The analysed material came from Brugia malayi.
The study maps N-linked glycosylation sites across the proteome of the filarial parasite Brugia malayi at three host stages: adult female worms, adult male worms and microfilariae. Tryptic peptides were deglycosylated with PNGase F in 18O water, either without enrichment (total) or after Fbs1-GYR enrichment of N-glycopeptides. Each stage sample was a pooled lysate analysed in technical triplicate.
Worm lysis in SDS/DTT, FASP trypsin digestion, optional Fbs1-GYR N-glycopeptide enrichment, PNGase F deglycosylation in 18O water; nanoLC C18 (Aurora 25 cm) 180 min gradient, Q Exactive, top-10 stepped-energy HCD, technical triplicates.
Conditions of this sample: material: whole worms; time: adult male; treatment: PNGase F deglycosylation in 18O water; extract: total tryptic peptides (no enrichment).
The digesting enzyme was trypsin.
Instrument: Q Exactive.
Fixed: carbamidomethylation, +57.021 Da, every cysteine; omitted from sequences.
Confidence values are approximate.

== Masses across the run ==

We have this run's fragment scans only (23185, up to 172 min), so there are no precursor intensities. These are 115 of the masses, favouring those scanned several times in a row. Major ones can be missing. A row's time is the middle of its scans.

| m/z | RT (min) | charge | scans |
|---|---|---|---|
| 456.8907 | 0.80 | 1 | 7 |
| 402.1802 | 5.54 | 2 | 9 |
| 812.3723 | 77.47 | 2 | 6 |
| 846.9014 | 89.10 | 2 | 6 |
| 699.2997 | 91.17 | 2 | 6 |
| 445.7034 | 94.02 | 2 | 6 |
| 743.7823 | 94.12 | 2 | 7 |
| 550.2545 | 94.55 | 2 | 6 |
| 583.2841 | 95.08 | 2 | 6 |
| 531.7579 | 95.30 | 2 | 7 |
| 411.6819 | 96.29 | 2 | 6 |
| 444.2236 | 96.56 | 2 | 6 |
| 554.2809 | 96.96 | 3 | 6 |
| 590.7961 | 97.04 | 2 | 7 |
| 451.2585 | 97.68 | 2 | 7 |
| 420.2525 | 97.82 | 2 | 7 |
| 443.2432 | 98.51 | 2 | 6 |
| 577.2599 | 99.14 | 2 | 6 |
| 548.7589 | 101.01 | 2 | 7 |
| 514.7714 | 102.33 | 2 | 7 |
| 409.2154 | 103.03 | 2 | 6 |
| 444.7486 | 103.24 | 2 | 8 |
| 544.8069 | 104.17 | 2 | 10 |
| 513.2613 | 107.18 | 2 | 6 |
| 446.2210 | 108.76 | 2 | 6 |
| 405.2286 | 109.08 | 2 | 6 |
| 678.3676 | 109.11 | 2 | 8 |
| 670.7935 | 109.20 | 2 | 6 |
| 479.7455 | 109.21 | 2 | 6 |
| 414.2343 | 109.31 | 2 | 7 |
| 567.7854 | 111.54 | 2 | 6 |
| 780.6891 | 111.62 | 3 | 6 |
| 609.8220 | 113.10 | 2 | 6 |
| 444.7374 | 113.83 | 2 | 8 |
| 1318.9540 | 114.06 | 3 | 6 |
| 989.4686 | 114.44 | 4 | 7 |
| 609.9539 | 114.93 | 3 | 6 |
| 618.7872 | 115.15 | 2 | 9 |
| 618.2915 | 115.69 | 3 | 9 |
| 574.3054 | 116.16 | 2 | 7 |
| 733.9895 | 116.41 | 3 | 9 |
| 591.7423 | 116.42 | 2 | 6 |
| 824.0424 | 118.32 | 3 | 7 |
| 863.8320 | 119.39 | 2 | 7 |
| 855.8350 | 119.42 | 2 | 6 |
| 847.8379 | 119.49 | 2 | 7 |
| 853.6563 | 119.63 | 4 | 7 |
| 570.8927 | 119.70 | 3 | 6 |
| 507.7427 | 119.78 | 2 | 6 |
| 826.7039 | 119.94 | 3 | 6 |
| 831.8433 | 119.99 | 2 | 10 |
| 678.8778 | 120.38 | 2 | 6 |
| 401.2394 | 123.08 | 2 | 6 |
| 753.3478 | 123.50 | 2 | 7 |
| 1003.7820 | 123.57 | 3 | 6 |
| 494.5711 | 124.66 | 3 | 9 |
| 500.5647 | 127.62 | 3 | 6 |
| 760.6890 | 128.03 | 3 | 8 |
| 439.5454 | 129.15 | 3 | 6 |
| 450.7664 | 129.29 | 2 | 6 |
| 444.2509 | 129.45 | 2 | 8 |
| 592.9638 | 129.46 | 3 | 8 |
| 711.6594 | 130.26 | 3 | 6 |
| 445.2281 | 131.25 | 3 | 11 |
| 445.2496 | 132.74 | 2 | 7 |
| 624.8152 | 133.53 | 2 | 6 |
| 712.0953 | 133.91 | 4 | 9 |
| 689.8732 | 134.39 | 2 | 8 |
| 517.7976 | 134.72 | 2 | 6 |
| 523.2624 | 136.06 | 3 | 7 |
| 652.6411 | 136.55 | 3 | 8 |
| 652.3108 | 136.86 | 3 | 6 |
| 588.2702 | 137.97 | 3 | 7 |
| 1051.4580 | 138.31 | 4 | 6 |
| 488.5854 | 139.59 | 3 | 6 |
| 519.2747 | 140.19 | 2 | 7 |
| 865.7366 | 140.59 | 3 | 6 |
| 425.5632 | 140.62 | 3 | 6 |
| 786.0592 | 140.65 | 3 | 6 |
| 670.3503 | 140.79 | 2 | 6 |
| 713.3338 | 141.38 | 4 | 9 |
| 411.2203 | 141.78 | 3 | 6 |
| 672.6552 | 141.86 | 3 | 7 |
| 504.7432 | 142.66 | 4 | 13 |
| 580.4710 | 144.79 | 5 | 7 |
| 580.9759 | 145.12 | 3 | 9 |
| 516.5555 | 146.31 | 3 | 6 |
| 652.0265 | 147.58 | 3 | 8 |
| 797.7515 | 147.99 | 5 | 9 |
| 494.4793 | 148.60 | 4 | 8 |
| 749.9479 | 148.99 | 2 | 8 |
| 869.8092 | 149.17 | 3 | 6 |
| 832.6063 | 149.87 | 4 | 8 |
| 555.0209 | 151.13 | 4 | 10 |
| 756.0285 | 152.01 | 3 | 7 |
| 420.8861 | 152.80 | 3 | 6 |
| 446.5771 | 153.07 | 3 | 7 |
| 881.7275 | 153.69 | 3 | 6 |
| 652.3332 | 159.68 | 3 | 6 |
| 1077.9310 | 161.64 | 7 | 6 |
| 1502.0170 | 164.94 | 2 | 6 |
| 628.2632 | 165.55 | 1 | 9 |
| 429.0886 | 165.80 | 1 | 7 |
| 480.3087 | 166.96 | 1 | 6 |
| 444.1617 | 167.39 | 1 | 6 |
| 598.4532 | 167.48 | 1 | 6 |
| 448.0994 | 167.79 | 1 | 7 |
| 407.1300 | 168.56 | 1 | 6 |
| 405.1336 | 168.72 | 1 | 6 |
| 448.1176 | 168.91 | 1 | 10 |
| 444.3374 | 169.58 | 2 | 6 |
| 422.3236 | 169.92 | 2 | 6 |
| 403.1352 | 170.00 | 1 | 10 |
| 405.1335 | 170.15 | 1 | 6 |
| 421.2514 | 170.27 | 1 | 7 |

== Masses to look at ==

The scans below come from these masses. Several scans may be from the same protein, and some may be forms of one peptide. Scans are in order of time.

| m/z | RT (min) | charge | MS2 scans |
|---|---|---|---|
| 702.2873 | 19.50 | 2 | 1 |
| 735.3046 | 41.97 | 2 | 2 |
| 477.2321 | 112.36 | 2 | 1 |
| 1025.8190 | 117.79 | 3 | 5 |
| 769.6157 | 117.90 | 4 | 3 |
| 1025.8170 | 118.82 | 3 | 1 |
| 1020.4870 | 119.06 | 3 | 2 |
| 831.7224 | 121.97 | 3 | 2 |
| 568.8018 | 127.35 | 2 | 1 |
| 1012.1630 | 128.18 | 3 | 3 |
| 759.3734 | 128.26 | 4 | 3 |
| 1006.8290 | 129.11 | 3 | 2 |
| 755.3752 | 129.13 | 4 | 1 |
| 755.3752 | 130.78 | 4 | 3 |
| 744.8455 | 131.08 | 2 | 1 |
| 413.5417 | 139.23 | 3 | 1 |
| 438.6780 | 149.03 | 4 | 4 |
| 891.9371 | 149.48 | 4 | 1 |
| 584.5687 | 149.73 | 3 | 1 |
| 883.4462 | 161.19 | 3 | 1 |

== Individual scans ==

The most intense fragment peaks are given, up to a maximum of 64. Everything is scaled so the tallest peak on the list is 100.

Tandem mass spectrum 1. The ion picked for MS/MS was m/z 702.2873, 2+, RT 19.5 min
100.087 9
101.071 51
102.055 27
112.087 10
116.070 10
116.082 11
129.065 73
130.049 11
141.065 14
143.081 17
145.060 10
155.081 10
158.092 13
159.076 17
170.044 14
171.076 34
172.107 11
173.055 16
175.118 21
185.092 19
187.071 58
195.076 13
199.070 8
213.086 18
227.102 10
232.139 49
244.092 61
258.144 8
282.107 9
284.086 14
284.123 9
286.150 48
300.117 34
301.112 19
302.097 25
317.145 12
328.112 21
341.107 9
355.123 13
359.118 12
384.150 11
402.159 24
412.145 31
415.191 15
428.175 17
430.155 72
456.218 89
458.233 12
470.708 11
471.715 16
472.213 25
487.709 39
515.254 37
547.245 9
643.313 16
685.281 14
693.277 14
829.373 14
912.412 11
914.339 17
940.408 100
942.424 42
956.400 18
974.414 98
Annotated peaks: no ion series assigned
Suggested sequence: no confident match

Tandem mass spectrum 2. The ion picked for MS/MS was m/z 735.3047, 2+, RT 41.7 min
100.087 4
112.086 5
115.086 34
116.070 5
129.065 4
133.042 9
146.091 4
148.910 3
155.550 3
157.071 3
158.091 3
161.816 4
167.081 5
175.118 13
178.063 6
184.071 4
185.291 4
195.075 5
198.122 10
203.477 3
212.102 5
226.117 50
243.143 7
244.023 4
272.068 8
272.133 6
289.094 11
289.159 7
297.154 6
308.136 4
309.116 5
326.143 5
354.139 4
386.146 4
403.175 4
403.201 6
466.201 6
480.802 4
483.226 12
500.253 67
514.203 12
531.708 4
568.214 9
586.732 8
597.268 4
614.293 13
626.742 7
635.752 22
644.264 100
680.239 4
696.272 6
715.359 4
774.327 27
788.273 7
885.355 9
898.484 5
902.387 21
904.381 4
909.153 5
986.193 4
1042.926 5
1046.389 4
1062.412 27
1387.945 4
Annotated peaks:
| m/z | ion |
|---|---|
| 112.086 | Imm-R-NH3 |
| 133.042 | Imm-C(cam) |
| 158.091 | y1-NH3+ |
| 175.118 | y1+ |
| 198.122 | internal PQ-CO |
| 212.102 | internal NP |
| 226.117 | internal PQ |
| 272.133 | y2-NH3+ |
| 289.094 | internal QC |
| 289.159 | y2+ |
| 297.154 | internal APQ |
| 326.143 | internal NPN |
| 386.146 | internal PQC |
| 403.201 | y3+ |
| 483.226 | y4-NH3+ |
| 500.253 | y4+ |
| 514.203 | internal PQCQ |
| 531.708 | y8++ |
| 568.214 | b5+ |
| 597.268 | y5-NH3+ |
| 614.293 | y5+ |
| 635.752 | y10-NH3++ |
| 644.264 | y10++ |
| 696.272 | b6+ |
| 774.327 | y6+ |
| 788.273 | internal PQCQCN |
| 885.355 | y7-NH3+ |
| 902.387 | y7+ |
| 1062.412 | y8+ |
Suggested sequence: (-17.03)-QAPQCQCNPNNR
How sure: confident, 99%

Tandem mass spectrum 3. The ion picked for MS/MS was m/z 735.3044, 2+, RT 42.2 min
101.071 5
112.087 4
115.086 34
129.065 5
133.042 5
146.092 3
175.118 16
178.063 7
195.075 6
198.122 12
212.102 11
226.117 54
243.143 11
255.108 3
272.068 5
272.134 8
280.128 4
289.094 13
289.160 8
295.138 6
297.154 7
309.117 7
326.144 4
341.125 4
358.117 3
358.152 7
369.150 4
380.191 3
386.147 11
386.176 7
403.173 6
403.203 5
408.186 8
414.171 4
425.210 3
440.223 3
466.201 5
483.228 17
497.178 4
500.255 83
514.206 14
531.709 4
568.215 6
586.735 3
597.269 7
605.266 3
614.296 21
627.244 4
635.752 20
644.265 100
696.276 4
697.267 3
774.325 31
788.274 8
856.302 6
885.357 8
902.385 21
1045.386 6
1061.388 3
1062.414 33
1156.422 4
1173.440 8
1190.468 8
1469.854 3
The same precursor as scan 2. The peaks in common include scan 2's y3+, y4+, y5+, y6+, y7+, y8+, y8++ and y10++.
Annotated peaks:
| m/z | ion |
|---|---|
| 101.071 | Imm-Q |
| 112.087 | Imm-R-NH3 |
| 133.042 | Imm-C(cam) |
| 175.118 | y1+ |
| 198.122 | internal PQ-CO |
| 212.102 | internal NP |
| 226.117 | internal PQ |
| 272.134 | y2-NH3+ |
| 280.128 | b3+ |
| 289.094 | internal QC |
| 289.160 | y2+ |
| 297.154 | internal APQ |
| 326.144 | internal NPN |
| 380.191 | a4+ |
| 386.147 | internal PQC |
| 386.176 | y3-NH3+ |
| 403.203 | y3+ |
| 408.186 | b4+ |
| 483.228 | y4-NH3+ |
| 500.255 | y4+ |
| 514.206 | internal PQCQ |
| 531.709 | y8++ |
| 568.215 | b5+ |
| 597.269 | y5-NH3+ |
| 614.296 | y5+ |
| 635.752 | y10-NH3++ |
| 644.265 | y10++ |
| 696.276 | b6+ |
| 774.325 | y6+ |
| 788.274 | internal PQCQCN |
| 856.302 | b7+ |
| 885.357 | y7-NH3+ |
| 902.385 | y7+ |
| 1045.386 | y8-NH3+ |
| 1062.414 | y8+ |
| 1173.440 | y9-NH3+ |
| 1190.468 | y9+ |
Suggested sequence: (-17.03)-QAPQCQCNPNNR
How sure: confident, 99%

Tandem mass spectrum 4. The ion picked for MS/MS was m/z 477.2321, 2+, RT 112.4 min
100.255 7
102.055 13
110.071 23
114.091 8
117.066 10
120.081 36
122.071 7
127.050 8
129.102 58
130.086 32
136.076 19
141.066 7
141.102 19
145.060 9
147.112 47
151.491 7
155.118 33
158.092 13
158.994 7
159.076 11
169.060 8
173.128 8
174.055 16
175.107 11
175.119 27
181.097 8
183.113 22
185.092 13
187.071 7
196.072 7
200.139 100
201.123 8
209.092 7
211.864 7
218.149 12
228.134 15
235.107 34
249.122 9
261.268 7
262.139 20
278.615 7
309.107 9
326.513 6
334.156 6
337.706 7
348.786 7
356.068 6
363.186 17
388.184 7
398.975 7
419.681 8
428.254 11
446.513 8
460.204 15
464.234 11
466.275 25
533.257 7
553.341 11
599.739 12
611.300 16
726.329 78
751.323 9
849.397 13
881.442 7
Annotated peaks:
| m/z | ion |
|---|---|
| 120.081 | Imm-F |
| 129.102 | y1-H2O+ |
| 130.086 | y1-NH3+ |
| 147.112 | y1+ |
| 200.139 | a2+ |
| 228.134 | b2+ |
| 262.139 | y2+ |
| 363.186 | y3+ |
| 464.234 | y4+ |
| 611.300 | y5+ |
| 726.329 | y6+ |
Suggested sequence: NIDFTTDK
How sure: confident, 99%

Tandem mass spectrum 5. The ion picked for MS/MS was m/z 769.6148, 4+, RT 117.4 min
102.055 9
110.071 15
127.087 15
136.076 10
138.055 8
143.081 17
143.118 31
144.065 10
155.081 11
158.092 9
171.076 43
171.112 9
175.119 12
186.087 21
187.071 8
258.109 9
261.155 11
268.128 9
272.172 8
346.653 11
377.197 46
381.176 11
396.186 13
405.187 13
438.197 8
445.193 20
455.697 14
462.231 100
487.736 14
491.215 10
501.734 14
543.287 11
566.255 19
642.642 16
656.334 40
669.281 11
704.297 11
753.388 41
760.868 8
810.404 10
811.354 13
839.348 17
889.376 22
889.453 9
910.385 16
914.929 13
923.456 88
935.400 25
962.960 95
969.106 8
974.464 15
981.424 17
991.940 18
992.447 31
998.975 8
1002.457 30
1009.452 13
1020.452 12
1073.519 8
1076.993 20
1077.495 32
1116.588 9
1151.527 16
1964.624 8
Annotated peaks:
| m/z | ion |
|---|---|
| 102.055 | Imm-E |
| 110.071 | Imm-H |
| 127.087 | internal GP-CO |
| 143.081 | internal AA |
| 143.118 | a2+ |
| 155.081 | internal GP |
| 158.092 | internal GQ-CO |
| 171.076 | internal P(+15.99)G |
| 171.112 | b2+ |
| 186.087 | internal GQ |
| 187.071 | internal GE |
| 258.109 | internal EQ |
| 261.155 | y3+ |
| 268.128 | internal P(+15.99)GP |
| 377.197 | y8++ |
| 381.176 | internal P(+15.99)GPP(+15.99) |
| 396.186 | internal PP(+15.99)GQ |
| 405.187 | internal PP(+15.99)GH |
| 438.197 | internal P(+15.99)GPP(+15.99)G |
| 462.231 | y10++ |
| 543.287 | y6+ |
| 566.255 | internal P(+15.99)GPP(+15.99)GQ |
| 656.334 | y7+ |
| 753.388 | y8+ |
| 760.868 | y16++ |
| 810.404 | y9+ |
| 923.456 | y10+ |
| 962.960 | y20++ |
| 969.106 | y31+++ |
| 991.940 | b21++ |
| 992.447 | b21++ M+1 |
| 1009.452 | b11+ |
| 1020.452 | b22++ |
| 1076.993 | b23++ |
| 1077.495 | b23++ M+1 |
| 1151.527 | b13+ |
Suggested sequence: GLP(+15.99)GPP(+15.99)GQSGEAAPP(+15.99)GHP(+15.99)GEQGIP(+15.99)GPP(+15.99)GPQGGK
How sure: unlikely, 35%

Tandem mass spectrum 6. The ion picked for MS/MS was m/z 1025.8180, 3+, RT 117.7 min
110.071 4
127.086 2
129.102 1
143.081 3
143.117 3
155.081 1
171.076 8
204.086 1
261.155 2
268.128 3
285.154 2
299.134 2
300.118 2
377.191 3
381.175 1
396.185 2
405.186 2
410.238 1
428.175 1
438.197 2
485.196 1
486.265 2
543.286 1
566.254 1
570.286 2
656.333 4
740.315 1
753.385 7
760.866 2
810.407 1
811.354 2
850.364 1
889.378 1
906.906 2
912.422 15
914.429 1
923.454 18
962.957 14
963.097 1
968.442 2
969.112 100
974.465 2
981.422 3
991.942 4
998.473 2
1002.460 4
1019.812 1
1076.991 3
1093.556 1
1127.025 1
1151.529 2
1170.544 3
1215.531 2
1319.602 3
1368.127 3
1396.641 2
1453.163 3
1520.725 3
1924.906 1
Annotated peaks:
| m/z | ion |
|---|---|
| 110.071 | Imm-H |
| 129.102 | y1-H2O+ |
| 143.117 | a2+ |
| 261.155 | y3+ |
| 268.128 | internal P(+15.99)GP |
| 299.134 | internal P(+15.99)GQ |
| 300.118 | internal P(+15.99)GE |
| 381.175 | internal P(+15.99)GPP(+15.99) |
| 396.185 | internal PP(+15.99)GQ |
| 405.186 | internal PP(+15.99)GH |
| 428.175 | internal P(+15.99)GEQ |
| 438.197 | internal P(+15.99)GPP(+15.99)G |
| 485.196 | internal P(+15.99)GEQG |
| 486.265 | y5+ |
| 543.286 | y6+ |
| 566.254 | internal P(+15.99)GPP(+15.99)GQ |
| 656.333 | y7+ |
| 753.385 | y8+ |
| 760.866 | y16++ |
| 810.407 | y9+ |
| 914.429 | y19++ |
| 923.454 | y10+ |
| 962.957 | y20++ |
| 969.112 | y31+++ |
| 991.942 | b21++ |
| 998.473 | y21++ |
| 1019.812 | precursor-H2O+++ |
| 1076.991 | b23++ |
| 1093.556 | y12+ |
| 1127.025 | y24++ |
| 1151.529 | b13+ |
| 1170.544 | y25++ |
| 1319.602 | y28++ |
| 1368.127 | y29++ |
| 1396.641 | y30++ |
| 1453.163 | y31++ |
| 1520.725 | y16+ |
| 1924.906 | y20+ |
Suggested sequence: GLP(+15.99)GPP(+15.99)GQSGEAAPP(+15.99)GHP(+15.99)GEQGIP(+15.99)GPP(+15.99)GPQGGK
How sure: likely, 70%

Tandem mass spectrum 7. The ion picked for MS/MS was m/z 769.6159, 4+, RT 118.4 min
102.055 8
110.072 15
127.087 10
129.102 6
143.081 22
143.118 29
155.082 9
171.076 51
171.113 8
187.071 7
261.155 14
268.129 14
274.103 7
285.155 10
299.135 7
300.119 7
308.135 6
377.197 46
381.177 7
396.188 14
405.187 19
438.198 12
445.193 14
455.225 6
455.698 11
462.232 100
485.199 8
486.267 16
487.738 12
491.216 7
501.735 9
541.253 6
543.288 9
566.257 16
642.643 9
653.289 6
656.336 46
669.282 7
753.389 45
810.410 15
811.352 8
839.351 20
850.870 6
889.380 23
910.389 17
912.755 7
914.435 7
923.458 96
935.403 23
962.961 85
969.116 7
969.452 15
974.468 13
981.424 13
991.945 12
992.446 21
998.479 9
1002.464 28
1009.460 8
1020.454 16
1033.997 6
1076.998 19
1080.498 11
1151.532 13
Annotated peaks:
| m/z | ion |
|---|---|
| 102.055 | Imm-E |
| 110.072 | Imm-H |
| 127.087 | internal GP-CO |
| 129.102 | y1-H2O+ |
| 143.081 | internal AA |
| 143.118 | a2+ |
| 155.082 | internal GP |
| 171.076 | internal P(+15.99)G |
| 171.113 | b2+ |
| 187.071 | internal GE |
| 261.155 | y3+ |
| 268.129 | internal P(+15.99)GP |
| 274.103 | internal SGE |
| 299.135 | internal P(+15.99)GQ |
| 300.119 | internal P(+15.99)GE |
| 308.135 | internal P(+15.99)GH |
| 377.197 | y8++ |
| 381.177 | internal P(+15.99)GPP(+15.99) |
| 396.188 | internal PP(+15.99)GQ |
| 405.187 | internal PP(+15.99)GH |
| 438.198 | internal P(+15.99)GPP(+15.99)G |
| 462.232 | y10++ |
| 485.199 | internal P(+15.99)GEQG |
| 486.267 | y5+ |
| 543.288 | y6+ |
| 566.257 | internal P(+15.99)GPP(+15.99)GQ |
| 656.336 | y7+ |
| 753.389 | y8+ |
| 810.410 | y9+ |
| 914.435 | y19++ |
| 923.458 | y10+ |
| 962.961 | y20++ |
| 969.116 | y31+++ |
| 969.452 | y31+++ M+1 |
| 991.945 | b21++ |
| 992.446 | b21++ M+1 |
| 998.479 | y21++ |
| 1009.460 | b11+ |
| 1020.454 | b22++ |
| 1033.997 | y22++ |
| 1076.998 | b23++ |
| 1080.498 | b12+ |
| 1151.532 | b13+ |
Suggested sequence: GLP(+15.99)GPP(+15.99)GQSGEAAPP(+15.99)GHP(+15.99)GEQGIP(+15.99)GPP(+15.99)GPQGGK
How sure: unlikely, 30%

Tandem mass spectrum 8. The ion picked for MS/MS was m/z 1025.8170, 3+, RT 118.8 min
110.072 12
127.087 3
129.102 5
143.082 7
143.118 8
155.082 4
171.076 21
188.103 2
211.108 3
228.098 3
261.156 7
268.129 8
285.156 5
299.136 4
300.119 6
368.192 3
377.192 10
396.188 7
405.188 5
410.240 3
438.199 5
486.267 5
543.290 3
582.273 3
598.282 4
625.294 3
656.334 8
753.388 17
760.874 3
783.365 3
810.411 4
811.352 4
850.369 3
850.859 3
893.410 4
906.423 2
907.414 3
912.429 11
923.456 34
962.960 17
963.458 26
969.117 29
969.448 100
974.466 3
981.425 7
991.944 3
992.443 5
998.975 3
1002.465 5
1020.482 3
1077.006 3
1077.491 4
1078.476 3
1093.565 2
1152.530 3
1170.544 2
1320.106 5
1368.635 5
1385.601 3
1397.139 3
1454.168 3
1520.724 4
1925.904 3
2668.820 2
Annotated peaks:
| m/z | ion |
|---|---|
| 110.072 | Imm-H |
| 129.102 | y1-H2O+ |
| 143.118 | a2+ |
| 261.156 | y3+ |
| 268.129 | internal GP(+15.99)P |
| 300.119 | internal P(+15.99)GE |
| 377.192 | y8++ |
| 396.188 | internal P(+15.99)PGQ |
| 405.188 | internal PP(+15.99)GH |
| 438.199 | internal P(+15.99)GP(+15.99)PG |
| 486.267 | y5+ |
| 543.290 | y6+ |
| 598.282 | internal P(+15.99)GEQGI |
| 656.334 | y7+ |
| 753.388 | y8+ |
| 760.874 | y16++ |
| 810.411 | y9+ |
| 906.423 | y10-NH3+ |
| 923.456 | y10+ |
| 962.960 | y20++ |
| 963.458 | y20++ M+1 |
| 969.117 | y31+++ |
| 991.944 | b21++ |
| 992.443 | b11-NH3+ |
| 1077.006 | b23++ |
| 1093.565 | y12+ |
| 1170.544 | y25++ |
| 1520.724 | y16+ |
Suggested sequence: GLP(+15.99)GP(+15.99)PGQSGEAAPP(+15.99)GHP(+15.99)GEQGIP(+15.99)GPP(+15.99)GPQGGK
How sure: unlikely, 20%
Also possible: GLP(+15.99)GPP(+15.99)GQSGEAAP(+15.99)PGHP(+15.99)GEQGIP(+15.99)GPP(+15.99)GPQGGK (unlikely, 15%)

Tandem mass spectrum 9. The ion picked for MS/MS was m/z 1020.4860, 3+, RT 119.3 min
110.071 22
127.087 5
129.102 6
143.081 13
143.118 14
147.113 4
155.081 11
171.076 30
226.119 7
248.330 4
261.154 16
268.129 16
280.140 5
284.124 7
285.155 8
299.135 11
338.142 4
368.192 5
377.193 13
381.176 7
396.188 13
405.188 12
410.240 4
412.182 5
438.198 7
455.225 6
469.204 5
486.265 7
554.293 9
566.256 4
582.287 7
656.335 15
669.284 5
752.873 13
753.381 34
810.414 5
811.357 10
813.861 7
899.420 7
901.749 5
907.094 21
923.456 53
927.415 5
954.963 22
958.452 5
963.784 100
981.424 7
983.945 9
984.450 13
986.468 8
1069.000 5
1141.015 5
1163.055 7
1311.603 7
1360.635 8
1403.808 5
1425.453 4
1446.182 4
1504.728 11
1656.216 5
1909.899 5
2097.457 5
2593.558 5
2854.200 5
Annotated peaks:
| m/z | ion |
|---|---|
| 110.071 | Imm-H |
| 129.102 | y1-H2O+ |
| 143.118 | a2+ |
| 147.113 | y1+ |
| 261.154 | y3+ |
| 268.129 | internal P(+15.99)GP |
| 284.124 | internal PGE |
| 299.135 | internal P(+15.99)GQ |
| 377.193 | y8++ |
| 381.176 | internal P(+15.99)GPP(+15.99) |
| 396.188 | internal PP(+15.99)GQ |
| 405.188 | internal PP(+15.99)GH |
| 412.182 | internal PGEQ |
| 438.198 | internal P(+15.99)GPP(+15.99)G |
| 469.204 | internal PGEQG |
| 486.265 | y5+ |
| 566.256 | internal P(+15.99)GPP(+15.99)GQ |
| 582.287 | internal PGEQGI |
| 656.335 | y7+ |
| 752.873 | y16++ |
| 753.381 | y8+ |
| 810.414 | y9+ |
| 923.456 | y10+ |
| 954.963 | y20++ |
| 963.784 | y31+++ |
| 983.945 | b21++ |
| 984.450 | b21++ M+1 |
| 1069.000 | b23++ |
| 1311.603 | y28++ |
| 1504.728 | y16+ |
Suggested sequence: GLP(+15.99)GPP(+15.99)GQSGEAAPP(+15.99)GHPGEQGIP(+15.99)GPP(+15.99)GPQGGK
How sure: unlikely, 30%

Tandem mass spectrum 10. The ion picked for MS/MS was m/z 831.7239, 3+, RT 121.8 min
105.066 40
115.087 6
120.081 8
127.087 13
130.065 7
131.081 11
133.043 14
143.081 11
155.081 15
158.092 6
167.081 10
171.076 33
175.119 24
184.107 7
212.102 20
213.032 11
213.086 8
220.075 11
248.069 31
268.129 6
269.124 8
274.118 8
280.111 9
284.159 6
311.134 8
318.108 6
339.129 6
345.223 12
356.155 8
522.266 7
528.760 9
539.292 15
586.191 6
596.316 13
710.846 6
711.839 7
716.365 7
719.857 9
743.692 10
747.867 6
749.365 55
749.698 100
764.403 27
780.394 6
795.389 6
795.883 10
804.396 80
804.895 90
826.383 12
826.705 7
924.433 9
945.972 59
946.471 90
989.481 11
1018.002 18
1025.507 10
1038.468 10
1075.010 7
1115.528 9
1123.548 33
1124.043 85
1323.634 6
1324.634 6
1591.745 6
Annotated peaks:
| m/z | ion |
|---|---|
| 133.043 | Imm-C(cam) |
| 158.092 | y1-NH3+ |
| 175.119 | y1+ |
| 220.075 | a2+ |
| 248.069 | b2+ |
| 268.129 | internal P(+15.99)GP |
| 269.124 | internal PNG |
| 284.159 | internal P(+15.99)GL |
| 345.223 | y3+ |
| 356.155 | internal PNGS |
| 586.191 | b6-NH3+ |
| 710.846 | y14-NH3++ |
| 716.365 | y7+ |
| 747.867 | y15++ |
| 749.365 | y23+++ |
| 749.698 | y23+++ M+1 |
| 795.389 | y16-H2O++ |
| 795.883 | y16-NH3++ |
| 804.396 | y16++ |
| 804.895 | y16++ M+1 |
| 945.972 | y19++ |
| 946.471 | y19++ M+1 |
| 989.481 | y20++ |
| 1018.002 | y21++ |
| 1025.507 | y10-NH3+ |
| 1075.010 | y22++ |
| 1123.548 | y23++ |
| 1124.043 | y23++ M+1 |
| 1323.634 | y13-NH3+ |
| 1324.634 | y13-NH3+ M+1 |
Suggested sequence: SCPNGSP(+15.99)GLP(+15.99)GPP(+15.99)GQP(+15.99)GRP(+15.99)GSNGLR
How sure: possible, 40%

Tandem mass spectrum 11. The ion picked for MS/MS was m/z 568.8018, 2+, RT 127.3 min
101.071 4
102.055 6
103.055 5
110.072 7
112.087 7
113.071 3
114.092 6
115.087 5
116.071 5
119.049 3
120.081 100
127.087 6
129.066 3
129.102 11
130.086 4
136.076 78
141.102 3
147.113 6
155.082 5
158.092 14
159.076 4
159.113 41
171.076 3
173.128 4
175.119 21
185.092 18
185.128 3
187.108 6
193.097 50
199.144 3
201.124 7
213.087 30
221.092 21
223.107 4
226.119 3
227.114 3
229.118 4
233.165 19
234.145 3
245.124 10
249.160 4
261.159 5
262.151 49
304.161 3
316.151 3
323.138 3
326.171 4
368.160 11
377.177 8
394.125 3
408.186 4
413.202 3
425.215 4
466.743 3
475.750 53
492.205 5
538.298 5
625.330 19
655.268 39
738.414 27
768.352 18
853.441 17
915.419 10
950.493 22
Annotated peaks:
| m/z | ion |
|---|---|
| 112.087 | Imm-R-NH3 |
| 136.076 | Imm-Y |
| 158.092 | y1-NH3+ |
| 159.113 | a2+ |
| 173.128 | internal LS-CO |
| 175.119 | y1+ |
| 185.092 | internal PD-CO |
| 187.108 | b2+ |
| 201.124 | internal LS |
| 213.087 | internal PD |
| 229.118 | internal DL |
| 245.124 | y2-NH3+ |
| 262.151 | y2+ |
| 304.161 | y5-H2O++ |
| 316.151 | internal DLS |
| 326.171 | internal PDL |
| 408.186 | y3-NH3+ |
| 413.202 | internal PDLS |
| 425.215 | y3+ |
| 466.743 | y8-H2O++ |
| 475.750 | y8++ |
| 538.298 | y4+ |
| 625.330 | y5+ |
| 738.414 | y6+ |
| 853.441 | y7+ |
| 950.493 | y8+ |
Suggested sequence: SVPDLSLYSR
How sure: confident, 99%
Probable co-eluting peptide: GYFIYDDSR, 2+, precursor 568.26. Ions: b2+ 221.092, b3+ 368.160, y3+ 377.177, y4+ 492.205, y5+ 655.268, y6+ 768.352, y7+ 915.419

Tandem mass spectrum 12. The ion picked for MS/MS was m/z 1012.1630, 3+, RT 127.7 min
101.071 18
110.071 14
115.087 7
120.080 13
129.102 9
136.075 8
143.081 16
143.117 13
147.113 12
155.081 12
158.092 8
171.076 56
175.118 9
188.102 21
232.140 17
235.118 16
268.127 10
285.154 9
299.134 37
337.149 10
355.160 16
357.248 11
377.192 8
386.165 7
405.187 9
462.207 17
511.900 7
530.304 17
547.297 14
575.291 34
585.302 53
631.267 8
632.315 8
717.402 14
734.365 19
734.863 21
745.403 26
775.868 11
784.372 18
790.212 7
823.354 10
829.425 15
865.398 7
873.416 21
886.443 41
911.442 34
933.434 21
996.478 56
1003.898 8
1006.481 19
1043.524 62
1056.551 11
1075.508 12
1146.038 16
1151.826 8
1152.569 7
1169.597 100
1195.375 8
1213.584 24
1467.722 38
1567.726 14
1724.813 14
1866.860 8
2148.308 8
Annotated peaks:
| m/z | ion |
|---|---|
| 101.071 | Imm-Q |
| 110.071 | Imm-H |
| 143.081 | internal P(+15.99)G-CO |
| 143.117 | a2+ |
| 155.081 | internal GP |
| 158.092 | y1-NH3+ |
| 171.076 | internal P(+15.99)G |
| 175.118 | y1+ |
| 232.140 | y2+ |
| 235.118 | internal PH |
| 268.127 | internal P(+15.99)GP |
| 285.154 | internal GLGG |
| 299.134 | internal P(+15.99)GQ |
| 355.160 | internal PP(+15.99)GS |
| 386.165 | internal SP(+15.99)GQ |
| 405.187 | internal P(+15.99)GPH |
| 462.207 | internal P(+15.99)GPHG |
| 530.304 | y5+ |
| 547.297 | a6+ |
| 575.291 | b6+ |
| 585.302 | y12++ |
| 632.315 | b7+ |
| 717.402 | a8+ |
| 734.365 | y15++ |
| 734.863 | y15++ M+1 |
| 745.403 | b8+ |
| 775.868 | b17-NH3++ |
| 784.372 | b17++ |
| 829.425 | y8+ |
| 886.443 | y9+ |
| 911.442 | y19++ |
| 933.434 | b20++ |
| 996.478 | y21++ |
| 1006.481 | precursor-NH3+++ |
| 1043.524 | b11+ |
| 1056.551 | y11+ |
| 1152.569 | y12-NH3+ |
| 1169.597 | y12+ |
| 1213.584 | b13+ |
| 1467.722 | y15+ |
| 1567.726 | b17+ |
| 1724.813 | y18+ |
Suggested sequence: GLP(+15.99)GPHGLP(+15.99)GQP(+15.99)GPP(+15.99)GSP(+15.99)GQP(+15.99)GLGGNQGLQGR
How sure: unlikely, 35%

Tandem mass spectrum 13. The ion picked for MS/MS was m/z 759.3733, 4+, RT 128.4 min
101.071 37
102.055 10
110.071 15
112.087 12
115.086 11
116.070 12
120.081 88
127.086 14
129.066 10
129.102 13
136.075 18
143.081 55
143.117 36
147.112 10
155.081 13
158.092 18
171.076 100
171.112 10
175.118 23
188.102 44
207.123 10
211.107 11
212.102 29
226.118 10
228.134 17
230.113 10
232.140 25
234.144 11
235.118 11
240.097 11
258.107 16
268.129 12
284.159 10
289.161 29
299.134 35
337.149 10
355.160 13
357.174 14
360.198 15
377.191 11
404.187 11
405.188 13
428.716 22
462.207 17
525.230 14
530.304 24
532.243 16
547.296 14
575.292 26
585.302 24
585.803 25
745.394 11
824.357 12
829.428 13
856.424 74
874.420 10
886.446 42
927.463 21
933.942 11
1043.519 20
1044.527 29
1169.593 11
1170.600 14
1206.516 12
Annotated peaks:
| m/z | ion |
|---|---|
| 101.071 | Imm-Q |
| 110.071 | Imm-H |
| 112.087 | Imm-R-NH3 |
| 143.117 | a2+ |
| 158.092 | y1-NH3+ |
| 171.112 | b2+ |
| 175.118 | y1+ |
| 228.134 | internal GLG |
| 232.140 | y2+ |
| 240.097 | internal P(+15.99)GS-H2O |
| 258.107 | internal P(+15.99)GS |
| 268.129 | internal P(+15.99)GP |
| 284.159 | b3+ |
| 299.134 | internal P(+15.99)GQ |
| 355.160 | internal PP(+15.99)GS |
| 360.198 | y3+ |
| 405.188 | internal P(+15.99)GPH |
| 462.207 | internal P(+15.99)GPHG |
| 525.230 | internal P(+15.99)GPP(+15.99)GS |
| 530.304 | y5+ |
| 547.296 | a6+ |
| 575.292 | b6+ |
| 585.302 | y12++ |
| 585.803 | y12++ M+1 |
| 745.394 | b8+ |
| 829.428 | y8+ |
| 886.446 | y9+ |
| 1043.519 | b11+ |
| 1169.593 | y12+ |
| 1170.600 | y12+ M+1 |
Suggested sequence: GLP(+15.99)GPHGLP(+15.99)GQP(+15.99)GPP(+15.99)GSP(+15.99)GQP(+15.99)GLGGNQGLQGR
How sure: unlikely, 30%

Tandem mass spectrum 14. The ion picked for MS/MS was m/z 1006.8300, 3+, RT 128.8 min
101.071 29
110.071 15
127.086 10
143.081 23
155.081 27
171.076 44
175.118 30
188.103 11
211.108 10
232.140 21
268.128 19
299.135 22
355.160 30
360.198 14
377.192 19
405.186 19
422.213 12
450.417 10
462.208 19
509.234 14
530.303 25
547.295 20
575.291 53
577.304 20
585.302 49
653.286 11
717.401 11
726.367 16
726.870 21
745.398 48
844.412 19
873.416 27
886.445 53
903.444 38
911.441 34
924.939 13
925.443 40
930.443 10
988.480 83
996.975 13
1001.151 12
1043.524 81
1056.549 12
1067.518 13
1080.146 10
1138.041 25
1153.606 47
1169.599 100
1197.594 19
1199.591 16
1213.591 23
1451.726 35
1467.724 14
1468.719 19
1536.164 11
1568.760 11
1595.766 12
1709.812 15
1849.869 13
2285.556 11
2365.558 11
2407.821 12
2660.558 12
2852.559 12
Annotated peaks:
| m/z | ion |
|---|---|
| 101.071 | Imm-Q |
| 110.071 | Imm-H |
| 127.086 | internal GP-CO |
| 143.081 | internal P(+15.99)G-CO |
| 155.081 | internal GP |
| 171.076 | internal P(+15.99)G |
| 175.118 | y1+ |
| 211.108 | internal PP(+15.99) |
| 232.140 | y2+ |
| 268.128 | internal P(+15.99)GP |
| 299.135 | internal P(+15.99)GQ |
| 355.160 | internal PP(+15.99)GS |
| 360.198 | y3+ |
| 405.186 | internal P(+15.99)GPH |
| 462.208 | internal P(+15.99)GPHG |
| 509.234 | internal PP(+15.99)GSPG |
| 530.303 | y5+ |
| 547.295 | a6+ |
| 575.291 | b6+ |
| 585.302 | y12++ |
| 717.401 | a8+ |
| 726.367 | y15++ |
| 726.870 | y15++ M+1 |
| 745.398 | b8+ |
| 886.445 | y9+ |
| 903.444 | y19++ |
| 925.443 | b20++ |
| 988.480 | y21++ |
| 1001.151 | precursor-NH3+++ |
| 1043.524 | b11+ |
| 1056.549 | y11+ |
| 1169.599 | y12+ |
| 1213.591 | b13+ |
| 1451.726 | y15+ |
| 1849.869 | b20+ |
Suggested sequence: GLP(+15.99)GPHGLP(+15.99)GQP(+15.99)GPP(+15.99)GSPGQP(+15.99)GLGGNQGLQGR
How sure: unlikely, 30%

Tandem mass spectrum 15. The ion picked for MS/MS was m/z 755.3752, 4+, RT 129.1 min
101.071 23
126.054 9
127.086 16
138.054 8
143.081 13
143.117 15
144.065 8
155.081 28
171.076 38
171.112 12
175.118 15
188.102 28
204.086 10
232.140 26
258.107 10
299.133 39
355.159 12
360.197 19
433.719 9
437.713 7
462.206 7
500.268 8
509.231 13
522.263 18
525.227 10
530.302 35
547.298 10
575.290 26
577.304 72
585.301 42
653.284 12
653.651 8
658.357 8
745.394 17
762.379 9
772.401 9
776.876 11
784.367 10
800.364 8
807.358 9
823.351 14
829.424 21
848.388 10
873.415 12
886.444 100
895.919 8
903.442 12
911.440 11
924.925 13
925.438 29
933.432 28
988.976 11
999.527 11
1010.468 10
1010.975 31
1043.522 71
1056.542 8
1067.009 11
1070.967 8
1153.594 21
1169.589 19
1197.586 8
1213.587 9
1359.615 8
Annotated peaks:
| m/z | ion |
|---|---|
| 101.071 | Imm-Q |
| 127.086 | internal GP-CO |
| 143.081 | internal P(+15.99)G-CO |
| 143.117 | a2+ |
| 155.081 | internal GP |
| 171.076 | internal P(+15.99)G |
| 171.112 | b2+ |
| 175.118 | y1+ |
| 232.140 | y2+ |
| 258.107 | internal P(+15.99)GS |
| 299.133 | internal P(+15.99)GQ |
| 355.159 | internal PP(+15.99)GS |
| 360.197 | y3+ |
| 462.206 | internal P(+15.99)GPHG |
| 500.268 | y10++ |
| 509.231 | internal PP(+15.99)GSPG |
| 522.263 | b11++ |
| 525.227 | internal P(+15.99)GPP(+15.99)GS |
| 530.302 | y5+ |
| 547.298 | a6+ |
| 575.290 | b6+ |
| 585.301 | y12++ |
| 658.357 | y6+ |
| 745.394 | b8+ |
| 772.401 | y7+ |
| 784.367 | b17++ |
| 829.424 | y8+ |
| 886.444 | y9+ |
| 903.442 | y19++ |
| 925.438 | b20++ |
| 999.527 | y10+ |
| 1010.468 | b22++ |
| 1043.522 | b11+ |
| 1056.542 | y11+ |
| 1067.009 | b23++ |
| 1169.589 | y12+ |
| 1213.587 | b13+ |
Suggested sequence: GLP(+15.99)GPHGLP(+15.99)GQP(+15.99)GPP(+15.99)GSPGQP(+15.99)GLGGNQGLQGR
How sure: unlikely, 30%
Also possible: GLP(+15.99)GPHGLP(+15.99)GQP(+15.99)GPP(+15.99)GSP(+15.99)GQPGLGGNQGLQGR (unlikely, 15%); GLP(+15.99)GPHGLP(+15.99)GQP(+15.99)GPPGSP(+15.99)GQP(+15.99)GLGGNQGLQGR (unlikely, 10%); GLP(+15.99)GPHGLP(+15.99)GQPGPP(+15.99)GSP(+15.99)GQP(+15.99)GLGGNQGLQGR (unlikely, 5%)

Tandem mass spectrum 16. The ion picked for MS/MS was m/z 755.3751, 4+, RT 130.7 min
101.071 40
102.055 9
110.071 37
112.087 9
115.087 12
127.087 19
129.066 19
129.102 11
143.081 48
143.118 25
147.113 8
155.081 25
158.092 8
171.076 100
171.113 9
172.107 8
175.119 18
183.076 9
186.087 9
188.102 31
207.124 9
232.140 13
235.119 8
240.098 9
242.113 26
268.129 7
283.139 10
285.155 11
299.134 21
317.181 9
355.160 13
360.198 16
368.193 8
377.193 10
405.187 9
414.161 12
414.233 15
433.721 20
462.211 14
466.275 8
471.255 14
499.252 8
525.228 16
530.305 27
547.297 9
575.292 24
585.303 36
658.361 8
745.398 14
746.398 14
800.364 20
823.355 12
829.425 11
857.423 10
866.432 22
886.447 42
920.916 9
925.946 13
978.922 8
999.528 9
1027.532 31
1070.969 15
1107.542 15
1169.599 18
Annotated peaks:
| m/z | ion |
|---|---|
| 101.071 | Imm-Q |
| 110.071 | Imm-H |
| 112.087 | Imm-R-NH3 |
| 143.118 | a2+ |
| 158.092 | y1-NH3+ |
| 171.113 | b2+ |
| 175.119 | y1+ |
| 232.140 | y2+ |
| 268.129 | internal P(+15.99)GP |
| 283.139 | internal PGQ |
| 285.155 | internal GLGG |
| 299.134 | internal GQP(+15.99) |
| 355.160 | internal PP(+15.99)GS |
| 360.198 | y3+ |
| 405.187 | internal P(+15.99)GPH |
| 462.211 | internal P(+15.99)GPHG |
| 525.228 | internal P(+15.99)GPP(+15.99)GS |
| 530.305 | y5+ |
| 547.297 | a6+ |
| 575.292 | b6+ |
| 585.303 | y12++ |
| 658.361 | y6+ |
| 745.398 | b8+ |
| 829.425 | y8+ |
| 886.447 | y9+ |
| 999.528 | y10+ |
| 1027.532 | b11+ |
| 1169.599 | y12+ |
Suggested sequence: GLP(+15.99)GPHGLPGQP(+15.99)GPP(+15.99)GSP(+15.99)GQP(+15.99)GLGGNQGLQGR
How sure: unlikely, 25%

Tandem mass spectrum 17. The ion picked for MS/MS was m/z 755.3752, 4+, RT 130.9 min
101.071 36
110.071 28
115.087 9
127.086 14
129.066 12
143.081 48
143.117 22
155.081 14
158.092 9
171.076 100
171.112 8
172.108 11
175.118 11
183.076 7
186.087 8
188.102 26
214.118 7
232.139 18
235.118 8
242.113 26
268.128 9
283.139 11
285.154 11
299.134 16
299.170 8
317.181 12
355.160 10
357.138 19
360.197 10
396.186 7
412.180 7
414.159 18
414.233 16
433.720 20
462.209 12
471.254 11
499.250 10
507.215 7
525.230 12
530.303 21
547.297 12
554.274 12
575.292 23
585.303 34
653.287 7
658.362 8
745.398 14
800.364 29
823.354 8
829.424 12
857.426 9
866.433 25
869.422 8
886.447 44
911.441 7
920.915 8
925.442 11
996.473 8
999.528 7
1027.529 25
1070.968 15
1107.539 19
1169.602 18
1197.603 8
Annotated peaks:
| m/z | ion |
|---|---|
| 101.071 | Imm-Q |
| 110.071 | Imm-H |
| 143.117 | a2+ |
| 158.092 | y1-NH3+ |
| 171.112 | b2+ |
| 175.118 | y1+ |
| 232.139 | y2+ |
| 268.128 | internal P(+15.99)GP |
| 283.139 | internal PGQ |
| 285.154 | internal GLGG |
| 299.134 | internal GQP(+15.99) |
| 299.170 | internal QGL |
| 355.160 | internal PP(+15.99)GS |
| 360.197 | y3+ |
| 396.186 | internal PGQP(+15.99) |
| 412.180 | internal P(+15.99)GQP(+15.99) |
| 462.209 | internal P(+15.99)GPHG |
| 525.230 | internal P(+15.99)GPP(+15.99)GS |
| 530.303 | y5+ |
| 547.297 | a6+ |
| 575.292 | b6+ |
| 585.303 | y12++ |
| 658.362 | y6+ |
| 745.398 | b8+ |
| 829.424 | y8+ |
| 869.422 | y9-NH3+ |
| 886.447 | y9+ |
| 911.441 | y19++ |
| 925.442 | b20++ |
| 996.473 | y21++ |
| 999.528 | y10+ |
| 1027.529 | b11+ |
| 1169.602 | y12+ |
| 1197.603 | b13+ |
Suggested sequence: GLP(+15.99)GPHGLPGQP(+15.99)GPP(+15.99)GSP(+15.99)GQP(+15.99)GLGGNQGLQGR
How sure: unlikely, 30%

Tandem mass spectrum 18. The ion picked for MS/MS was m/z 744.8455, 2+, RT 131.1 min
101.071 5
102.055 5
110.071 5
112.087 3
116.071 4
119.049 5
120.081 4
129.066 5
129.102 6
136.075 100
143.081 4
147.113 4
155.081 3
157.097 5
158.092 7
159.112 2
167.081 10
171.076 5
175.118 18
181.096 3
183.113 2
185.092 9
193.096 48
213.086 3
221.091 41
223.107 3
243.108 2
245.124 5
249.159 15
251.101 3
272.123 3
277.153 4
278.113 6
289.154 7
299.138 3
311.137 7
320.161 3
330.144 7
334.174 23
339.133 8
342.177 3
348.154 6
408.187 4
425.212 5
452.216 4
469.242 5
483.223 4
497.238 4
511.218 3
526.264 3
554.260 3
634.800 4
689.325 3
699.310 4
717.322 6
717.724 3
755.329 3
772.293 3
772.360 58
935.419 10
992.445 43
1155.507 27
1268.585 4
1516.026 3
Annotated peaks:
| m/z | ion |
|---|---|
| 112.087 | Imm-R-NH3 |
| 136.075 | Imm-Y |
| 157.097 | internal PS-CO |
| 158.092 | y1-NH3+ |
| 167.081 | internal PS-H2O |
| 175.118 | y1+ |
| 185.092 | internal PS |
| 193.096 | a2+ |
| 221.091 | b2+ |
| 223.107 | internal SY-CO |
| 245.124 | y2-NH3+ |
| 249.159 | internal YL-CO |
| 251.101 | internal SY |
| 277.153 | internal YL |
| 330.144 | internal YPS-H2O |
| 334.174 | b3+ |
| 348.154 | internal YPS |
| 408.187 | y3-NH3+ |
| 425.212 | y3+ |
| 469.242 | a4+ |
| 497.238 | b4+ |
| 511.218 | internal YPSY |
| 526.264 | a5+ |
| 554.260 | b5+ |
| 634.800 | y10++ |
| 689.325 | a6+ |
| 699.310 | b6-H2O+ |
| 717.322 | b6+ |
| 755.329 | y6-NH3+ |
| 772.360 | y6+ |
| 935.419 | y7+ |
| 992.445 | y8+ |
| 1155.507 | y9+ |
| 1268.585 | y10+ |
Suggested sequence: GYLYGYPSYYSR
How sure: confident, 99%

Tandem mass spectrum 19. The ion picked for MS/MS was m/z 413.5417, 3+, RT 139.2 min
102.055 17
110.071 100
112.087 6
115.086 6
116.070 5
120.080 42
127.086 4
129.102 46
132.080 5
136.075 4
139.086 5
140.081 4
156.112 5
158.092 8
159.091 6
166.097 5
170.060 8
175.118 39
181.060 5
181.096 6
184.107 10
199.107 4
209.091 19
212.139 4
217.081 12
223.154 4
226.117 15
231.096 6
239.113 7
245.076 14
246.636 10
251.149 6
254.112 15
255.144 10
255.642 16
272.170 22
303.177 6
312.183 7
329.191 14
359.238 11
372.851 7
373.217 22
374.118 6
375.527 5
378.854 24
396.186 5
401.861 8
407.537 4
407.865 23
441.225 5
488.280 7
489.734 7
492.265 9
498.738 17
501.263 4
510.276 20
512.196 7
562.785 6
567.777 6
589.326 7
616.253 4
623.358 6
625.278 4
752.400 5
Annotated peaks:
| m/z | ion |
|---|---|
| 102.055 | Imm-E |
| 110.071 | Imm-H |
| 112.087 | Imm-R-NH3 |
| 158.092 | y1-NH3+ |
| 175.118 | y1+ |
| 181.096 | internal TP-H2O |
| 199.107 | internal TP |
| 217.081 | internal DE-CO |
| 223.154 | internal LH-CO |
| 226.117 | b2-NH3+ |
| 239.113 | internal HT |
| 245.076 | internal DE |
| 246.636 | y4-H2O++ |
| 251.149 | internal LH |
| 255.144 | y2-NH3+ |
| 255.642 | y4++ |
| 272.170 | y2+ |
| 303.177 | y5-H2O++ |
| 312.183 | y5++ |
| 373.217 | y3+ |
| 374.118 | internal DEE |
| 375.527 | y9+++ |
| 407.537 | precursor-H2O+++ |
| 407.865 | precursor-NH3+++ |
| 441.225 | y7++ |
| 489.734 | y8-H2O++ |
| 492.265 | y4-H2O+ |
| 498.738 | y8++ |
| 510.276 | y4+ |
| 562.785 | y9++ |
| 616.253 | b5+ |
| 623.358 | y5+ |
| 752.400 | y6+ |
Suggested sequence: NKDEELHTPR
How sure: confident, 99%

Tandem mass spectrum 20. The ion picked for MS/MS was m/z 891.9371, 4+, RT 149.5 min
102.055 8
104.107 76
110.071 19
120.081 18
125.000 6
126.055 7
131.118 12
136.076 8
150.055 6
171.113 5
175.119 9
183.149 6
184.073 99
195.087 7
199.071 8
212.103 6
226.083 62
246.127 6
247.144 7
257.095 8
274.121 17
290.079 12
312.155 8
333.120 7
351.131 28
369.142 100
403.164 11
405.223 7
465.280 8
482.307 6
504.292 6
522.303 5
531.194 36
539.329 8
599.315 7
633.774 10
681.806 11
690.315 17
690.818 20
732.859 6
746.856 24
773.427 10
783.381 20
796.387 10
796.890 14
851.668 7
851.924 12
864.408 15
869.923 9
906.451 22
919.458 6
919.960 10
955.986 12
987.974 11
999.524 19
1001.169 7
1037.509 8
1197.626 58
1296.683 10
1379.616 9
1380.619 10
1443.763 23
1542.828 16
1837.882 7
Annotated peaks: no ion series assigned
Suggested sequence: not identified

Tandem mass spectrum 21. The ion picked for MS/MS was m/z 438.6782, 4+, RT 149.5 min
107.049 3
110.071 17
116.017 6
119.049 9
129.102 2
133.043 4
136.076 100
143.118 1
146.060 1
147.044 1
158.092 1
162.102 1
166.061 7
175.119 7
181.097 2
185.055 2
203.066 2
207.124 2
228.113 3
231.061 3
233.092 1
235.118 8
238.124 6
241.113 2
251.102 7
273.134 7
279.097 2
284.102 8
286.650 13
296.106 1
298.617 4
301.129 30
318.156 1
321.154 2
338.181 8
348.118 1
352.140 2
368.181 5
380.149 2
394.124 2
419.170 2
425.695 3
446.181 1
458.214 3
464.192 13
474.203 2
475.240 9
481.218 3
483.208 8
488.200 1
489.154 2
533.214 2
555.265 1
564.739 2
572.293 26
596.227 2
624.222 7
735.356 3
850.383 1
Annotated peaks:
| m/z | ion |
|---|---|
| 110.071 | Imm-H |
| 133.043 | Imm-C(cam) |
| 136.076 | Imm-Y |
| 158.092 | y1-NH3+ |
| 175.119 | y1+ |
| 203.066 | internal DD-CO |
| 207.124 | internal PH-CO |
| 231.061 | internal DD |
| 235.118 | internal PH |
| 238.124 | y3++ |
| 251.102 | internal YD-CO |
| 273.134 | a2+ |
| 279.097 | internal YD |
| 286.650 | y4++ |
| 301.129 | b2+ |
| 321.154 | y2-NH3+ |
| 338.181 | y2+ |
| 368.181 | y5++ |
| 394.124 | internal YDD |
| 425.695 | y6++ |
| 446.181 | b3-H2O+ |
| 458.214 | y3-NH3+ |
| 464.192 | b3+ |
| 474.203 | y7-H2O++ |
| 475.240 | y3+ |
| 483.208 | y7++ |
| 555.265 | y4-NH3+ |
| 564.739 | y8++ |
| 572.293 | y4+ |
| 596.227 | a4+ |
| 624.222 | b4+ |
| 735.356 | y5+ |
| 850.383 | y6+ |
Suggested sequence: YHYCYDDYPHYR
How sure: confident, 99%

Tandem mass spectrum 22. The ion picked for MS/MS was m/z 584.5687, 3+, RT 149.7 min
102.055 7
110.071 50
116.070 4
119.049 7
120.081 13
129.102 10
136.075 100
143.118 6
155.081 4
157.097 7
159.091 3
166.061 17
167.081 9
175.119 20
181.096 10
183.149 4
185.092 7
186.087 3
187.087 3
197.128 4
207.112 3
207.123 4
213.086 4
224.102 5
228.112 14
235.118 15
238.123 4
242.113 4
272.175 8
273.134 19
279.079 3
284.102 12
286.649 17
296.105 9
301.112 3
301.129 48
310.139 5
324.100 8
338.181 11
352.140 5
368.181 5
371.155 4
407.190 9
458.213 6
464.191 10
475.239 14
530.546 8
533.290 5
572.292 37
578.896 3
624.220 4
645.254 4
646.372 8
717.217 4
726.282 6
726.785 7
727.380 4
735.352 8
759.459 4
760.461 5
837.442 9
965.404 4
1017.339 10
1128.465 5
The same neutral mass as scan 21, at another charge and at about the same time. The peaks in common include that scan's y1+, y2+, y3+, y3++, y4+, y4++, y5+ and y5++.
Annotated peaks:
| m/z | ion |
|---|---|
| 110.071 | Imm-H |
| 136.075 | Imm-Y |
| 175.119 | y1+ |
| 207.123 | internal PH-CO |
| 235.118 | internal PH |
| 238.123 | y3++ |
| 273.134 | a2+ |
| 286.649 | y4++ |
| 296.105 | internal YC-CO |
| 301.129 | b2+ |
| 324.100 | internal YC |
| 338.181 | y2+ |
| 368.181 | y5++ |
| 458.213 | y3-NH3+ |
| 464.191 | b3+ |
| 475.239 | y3+ |
| 572.292 | y4+ |
| 578.896 | precursor-NH3+++ |
| 624.220 | b4+ |
| 726.282 | y10++ |
| 726.785 | y10++ M+1 |
| 735.352 | y5+ |
| 965.404 | y7+ |
| 1017.339 | b7+ |
| 1128.465 | y8+ |
Suggested sequence: YHYCYDDYPHYR
How sure: confident, 99%

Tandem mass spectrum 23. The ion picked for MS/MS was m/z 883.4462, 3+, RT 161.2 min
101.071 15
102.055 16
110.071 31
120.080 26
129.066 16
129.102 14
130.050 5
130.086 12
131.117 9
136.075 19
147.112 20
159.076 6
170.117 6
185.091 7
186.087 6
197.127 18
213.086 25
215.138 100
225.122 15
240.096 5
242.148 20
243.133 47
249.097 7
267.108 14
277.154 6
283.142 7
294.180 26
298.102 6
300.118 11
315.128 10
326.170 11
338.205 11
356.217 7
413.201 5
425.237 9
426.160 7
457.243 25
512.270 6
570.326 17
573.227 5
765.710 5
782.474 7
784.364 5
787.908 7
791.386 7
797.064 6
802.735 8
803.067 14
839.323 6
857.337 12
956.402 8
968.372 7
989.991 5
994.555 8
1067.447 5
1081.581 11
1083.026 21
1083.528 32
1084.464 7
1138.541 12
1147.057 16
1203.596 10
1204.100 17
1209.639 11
Annotated peaks:
| m/z | ion |
|---|---|
| 101.071 | Imm-Q |
| 102.055 | a1+ |
| 110.071 | Imm-H |
| 120.080 | Imm-F |
| 129.102 | y1-H2O+ |
| 130.086 | y1-NH3+ |
| 136.075 | Imm-Y |
| 147.112 | y1+ |
| 185.091 | internal SP |
| 186.087 | internal QG |
| 213.086 | internal PD |
| 215.138 | a2+ |
| 225.122 | b2-H2O+ |
| 242.148 | internal IQ |
| 243.133 | b2+ |
| 249.097 | internal EH-H2O |
| 267.108 | internal EH |
| 277.154 | y2-NH3+ |
| 294.180 | y2+ |
| 300.118 | internal SPD |
| 315.128 | internal QGE |
| 326.170 | internal PDL |
| 338.205 | b3-H2O+ |
| 356.217 | b3+ |
| 413.201 | internal SPDL |
| 425.237 | internal PDLV |
| 457.243 | y3+ |
| 570.326 | y4+ |
| 782.474 | y6+ |
| 784.364 | b13++ |
| 787.908 | y13++ |
| 802.735 | y20+++ |
| 803.067 | y20+++ M+1 |
| 989.991 | y16++ |
| 994.555 | y8+ |
| 1081.581 | y9+ |
| 1083.026 | y18++ |
| 1083.528 | y18++ M+1 |
| 1138.541 | y19-NH3++ |
| 1147.057 | y19++ |
| 1203.596 | y20++ |
| 1204.100 | y20++ M+1 |
| 1209.639 | y10+ |
Suggested sequence: EIIQGEQFEHEVQSPDLVIYFK
How sure: confident, 99%

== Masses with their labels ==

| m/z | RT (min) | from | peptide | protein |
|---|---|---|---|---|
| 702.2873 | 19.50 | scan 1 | unlabelled | - |
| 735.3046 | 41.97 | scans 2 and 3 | (-17.03)-QAPQCQCNPNNR | Bm8043 (A0A0K0JUL3) |
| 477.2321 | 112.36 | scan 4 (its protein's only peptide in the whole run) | NIDFTTDK | Bm4088 (A0A0H5S167) (rests on one peptide) |
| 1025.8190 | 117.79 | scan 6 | GLP(+15.99)GPP(+15.99)GQSGEAAPP(+15.99)GHP(+15.99)GEQGIP(+15.99)GPP(+15.99)GPQGGK (uncertain) | Bm8043 (A0A0K0JUL3), if the peptide is right |
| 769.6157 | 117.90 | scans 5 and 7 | GLP(+15.99)GPP(+15.99)GQSGEAAPP(+15.99)GHP(+15.99)GEQGIP(+15.99)GPP(+15.99)GPQGGK (only a guess) | Bm8043 (A0A0K0JUL3), if the peptide is right |
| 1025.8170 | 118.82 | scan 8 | GLP(+15.99)GP(+15.99)PGQSGEAAPP(+15.99)GHP(+15.99)GEQGIP(+15.99)GPP(+15.99)GPQGGK (only a guess) | Bm8043 (A0A0K0JUL3), if the peptide is right |
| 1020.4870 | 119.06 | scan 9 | GLP(+15.99)GPP(+15.99)GQSGEAAPP(+15.99)GHPGEQGIP(+15.99)GPP(+15.99)GPQGGK (only a guess) | Bm8043 (A0A0K0JUL3), if the peptide is right |
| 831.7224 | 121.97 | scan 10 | SCPNGSP(+15.99)GLP(+15.99)GPP(+15.99)GQP(+15.99)GRP(+15.99)GSNGLR (only a guess) | Bm8043 (A0A0K0JUL3), if the peptide is right |
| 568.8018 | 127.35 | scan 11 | SVPDLSLYSR | Bm9618 (A0A0H5S5G3) |
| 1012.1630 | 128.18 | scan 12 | GLP(+15.99)GPHGLP(+15.99)GQP(+15.99)GPP(+15.99)GSP(+15.99)GQP(+15.99)GLGGNQGLQGR (only a guess) | Bm8043 (A0A0K0JUL3), if the peptide is right |
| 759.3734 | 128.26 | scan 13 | GLP(+15.99)GPHGLP(+15.99)GQP(+15.99)GPP(+15.99)GSP(+15.99)GQP(+15.99)GLGGNQGLQGR (only a guess) | Bm8043 (A0A0K0JUL3), if the peptide is right |
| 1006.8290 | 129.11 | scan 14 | GLP(+15.99)GPHGLP(+15.99)GQP(+15.99)GPP(+15.99)GSPGQP(+15.99)GLGGNQGLQGR (only a guess) | Bm8043 (A0A0K0JUL3), if the peptide is right |
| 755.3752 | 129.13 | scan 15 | GLP(+15.99)GPHGLP(+15.99)GQP(+15.99)GPP(+15.99)GSPGQP(+15.99)GLGGNQGLQGR (only a guess) | Bm8043 (A0A0K0JUL3), if the peptide is right |
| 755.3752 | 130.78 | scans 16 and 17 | GLP(+15.99)GPHGLPGQP(+15.99)GPP(+15.99)GSP(+15.99)GQP(+15.99)GLGGNQGLQGR (only a guess) | Bm8043 (A0A0K0JUL3), if the peptide is right |
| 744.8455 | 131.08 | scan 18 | GYLYGYPSYYSR | Bm9618 (A0A0H5S5G3) |
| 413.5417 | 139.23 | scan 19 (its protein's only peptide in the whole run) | NKDEELHTPR | NADH dehydrogenase [ubiquinone] 1 alpha subcomplex subunit 7 (A0A0I9N5X1) (rests on one peptide) |
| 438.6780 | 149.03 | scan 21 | YHYCYDDYPHYR | Bm9618 (A0A0H5S5G3) |
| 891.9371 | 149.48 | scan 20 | unlabelled | - |
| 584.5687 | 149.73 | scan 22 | YHYCYDDYPHYR | Bm9618 (A0A0H5S5G3) |
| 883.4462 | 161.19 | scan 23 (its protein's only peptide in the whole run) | EIIQGEQFEHEVQSPDLVIYFK | Adenylate kinase isoenzyme 1, putative (A0A0J9Y6U2) (rests on one peptide) |

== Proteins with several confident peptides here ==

- Scans 11, 18, 21 and 22: 3 peptides of Bm9618 (Bm9618, A0A0H5S5G3). These scans cover residues 36-45 and 110-133 of its 181 residues.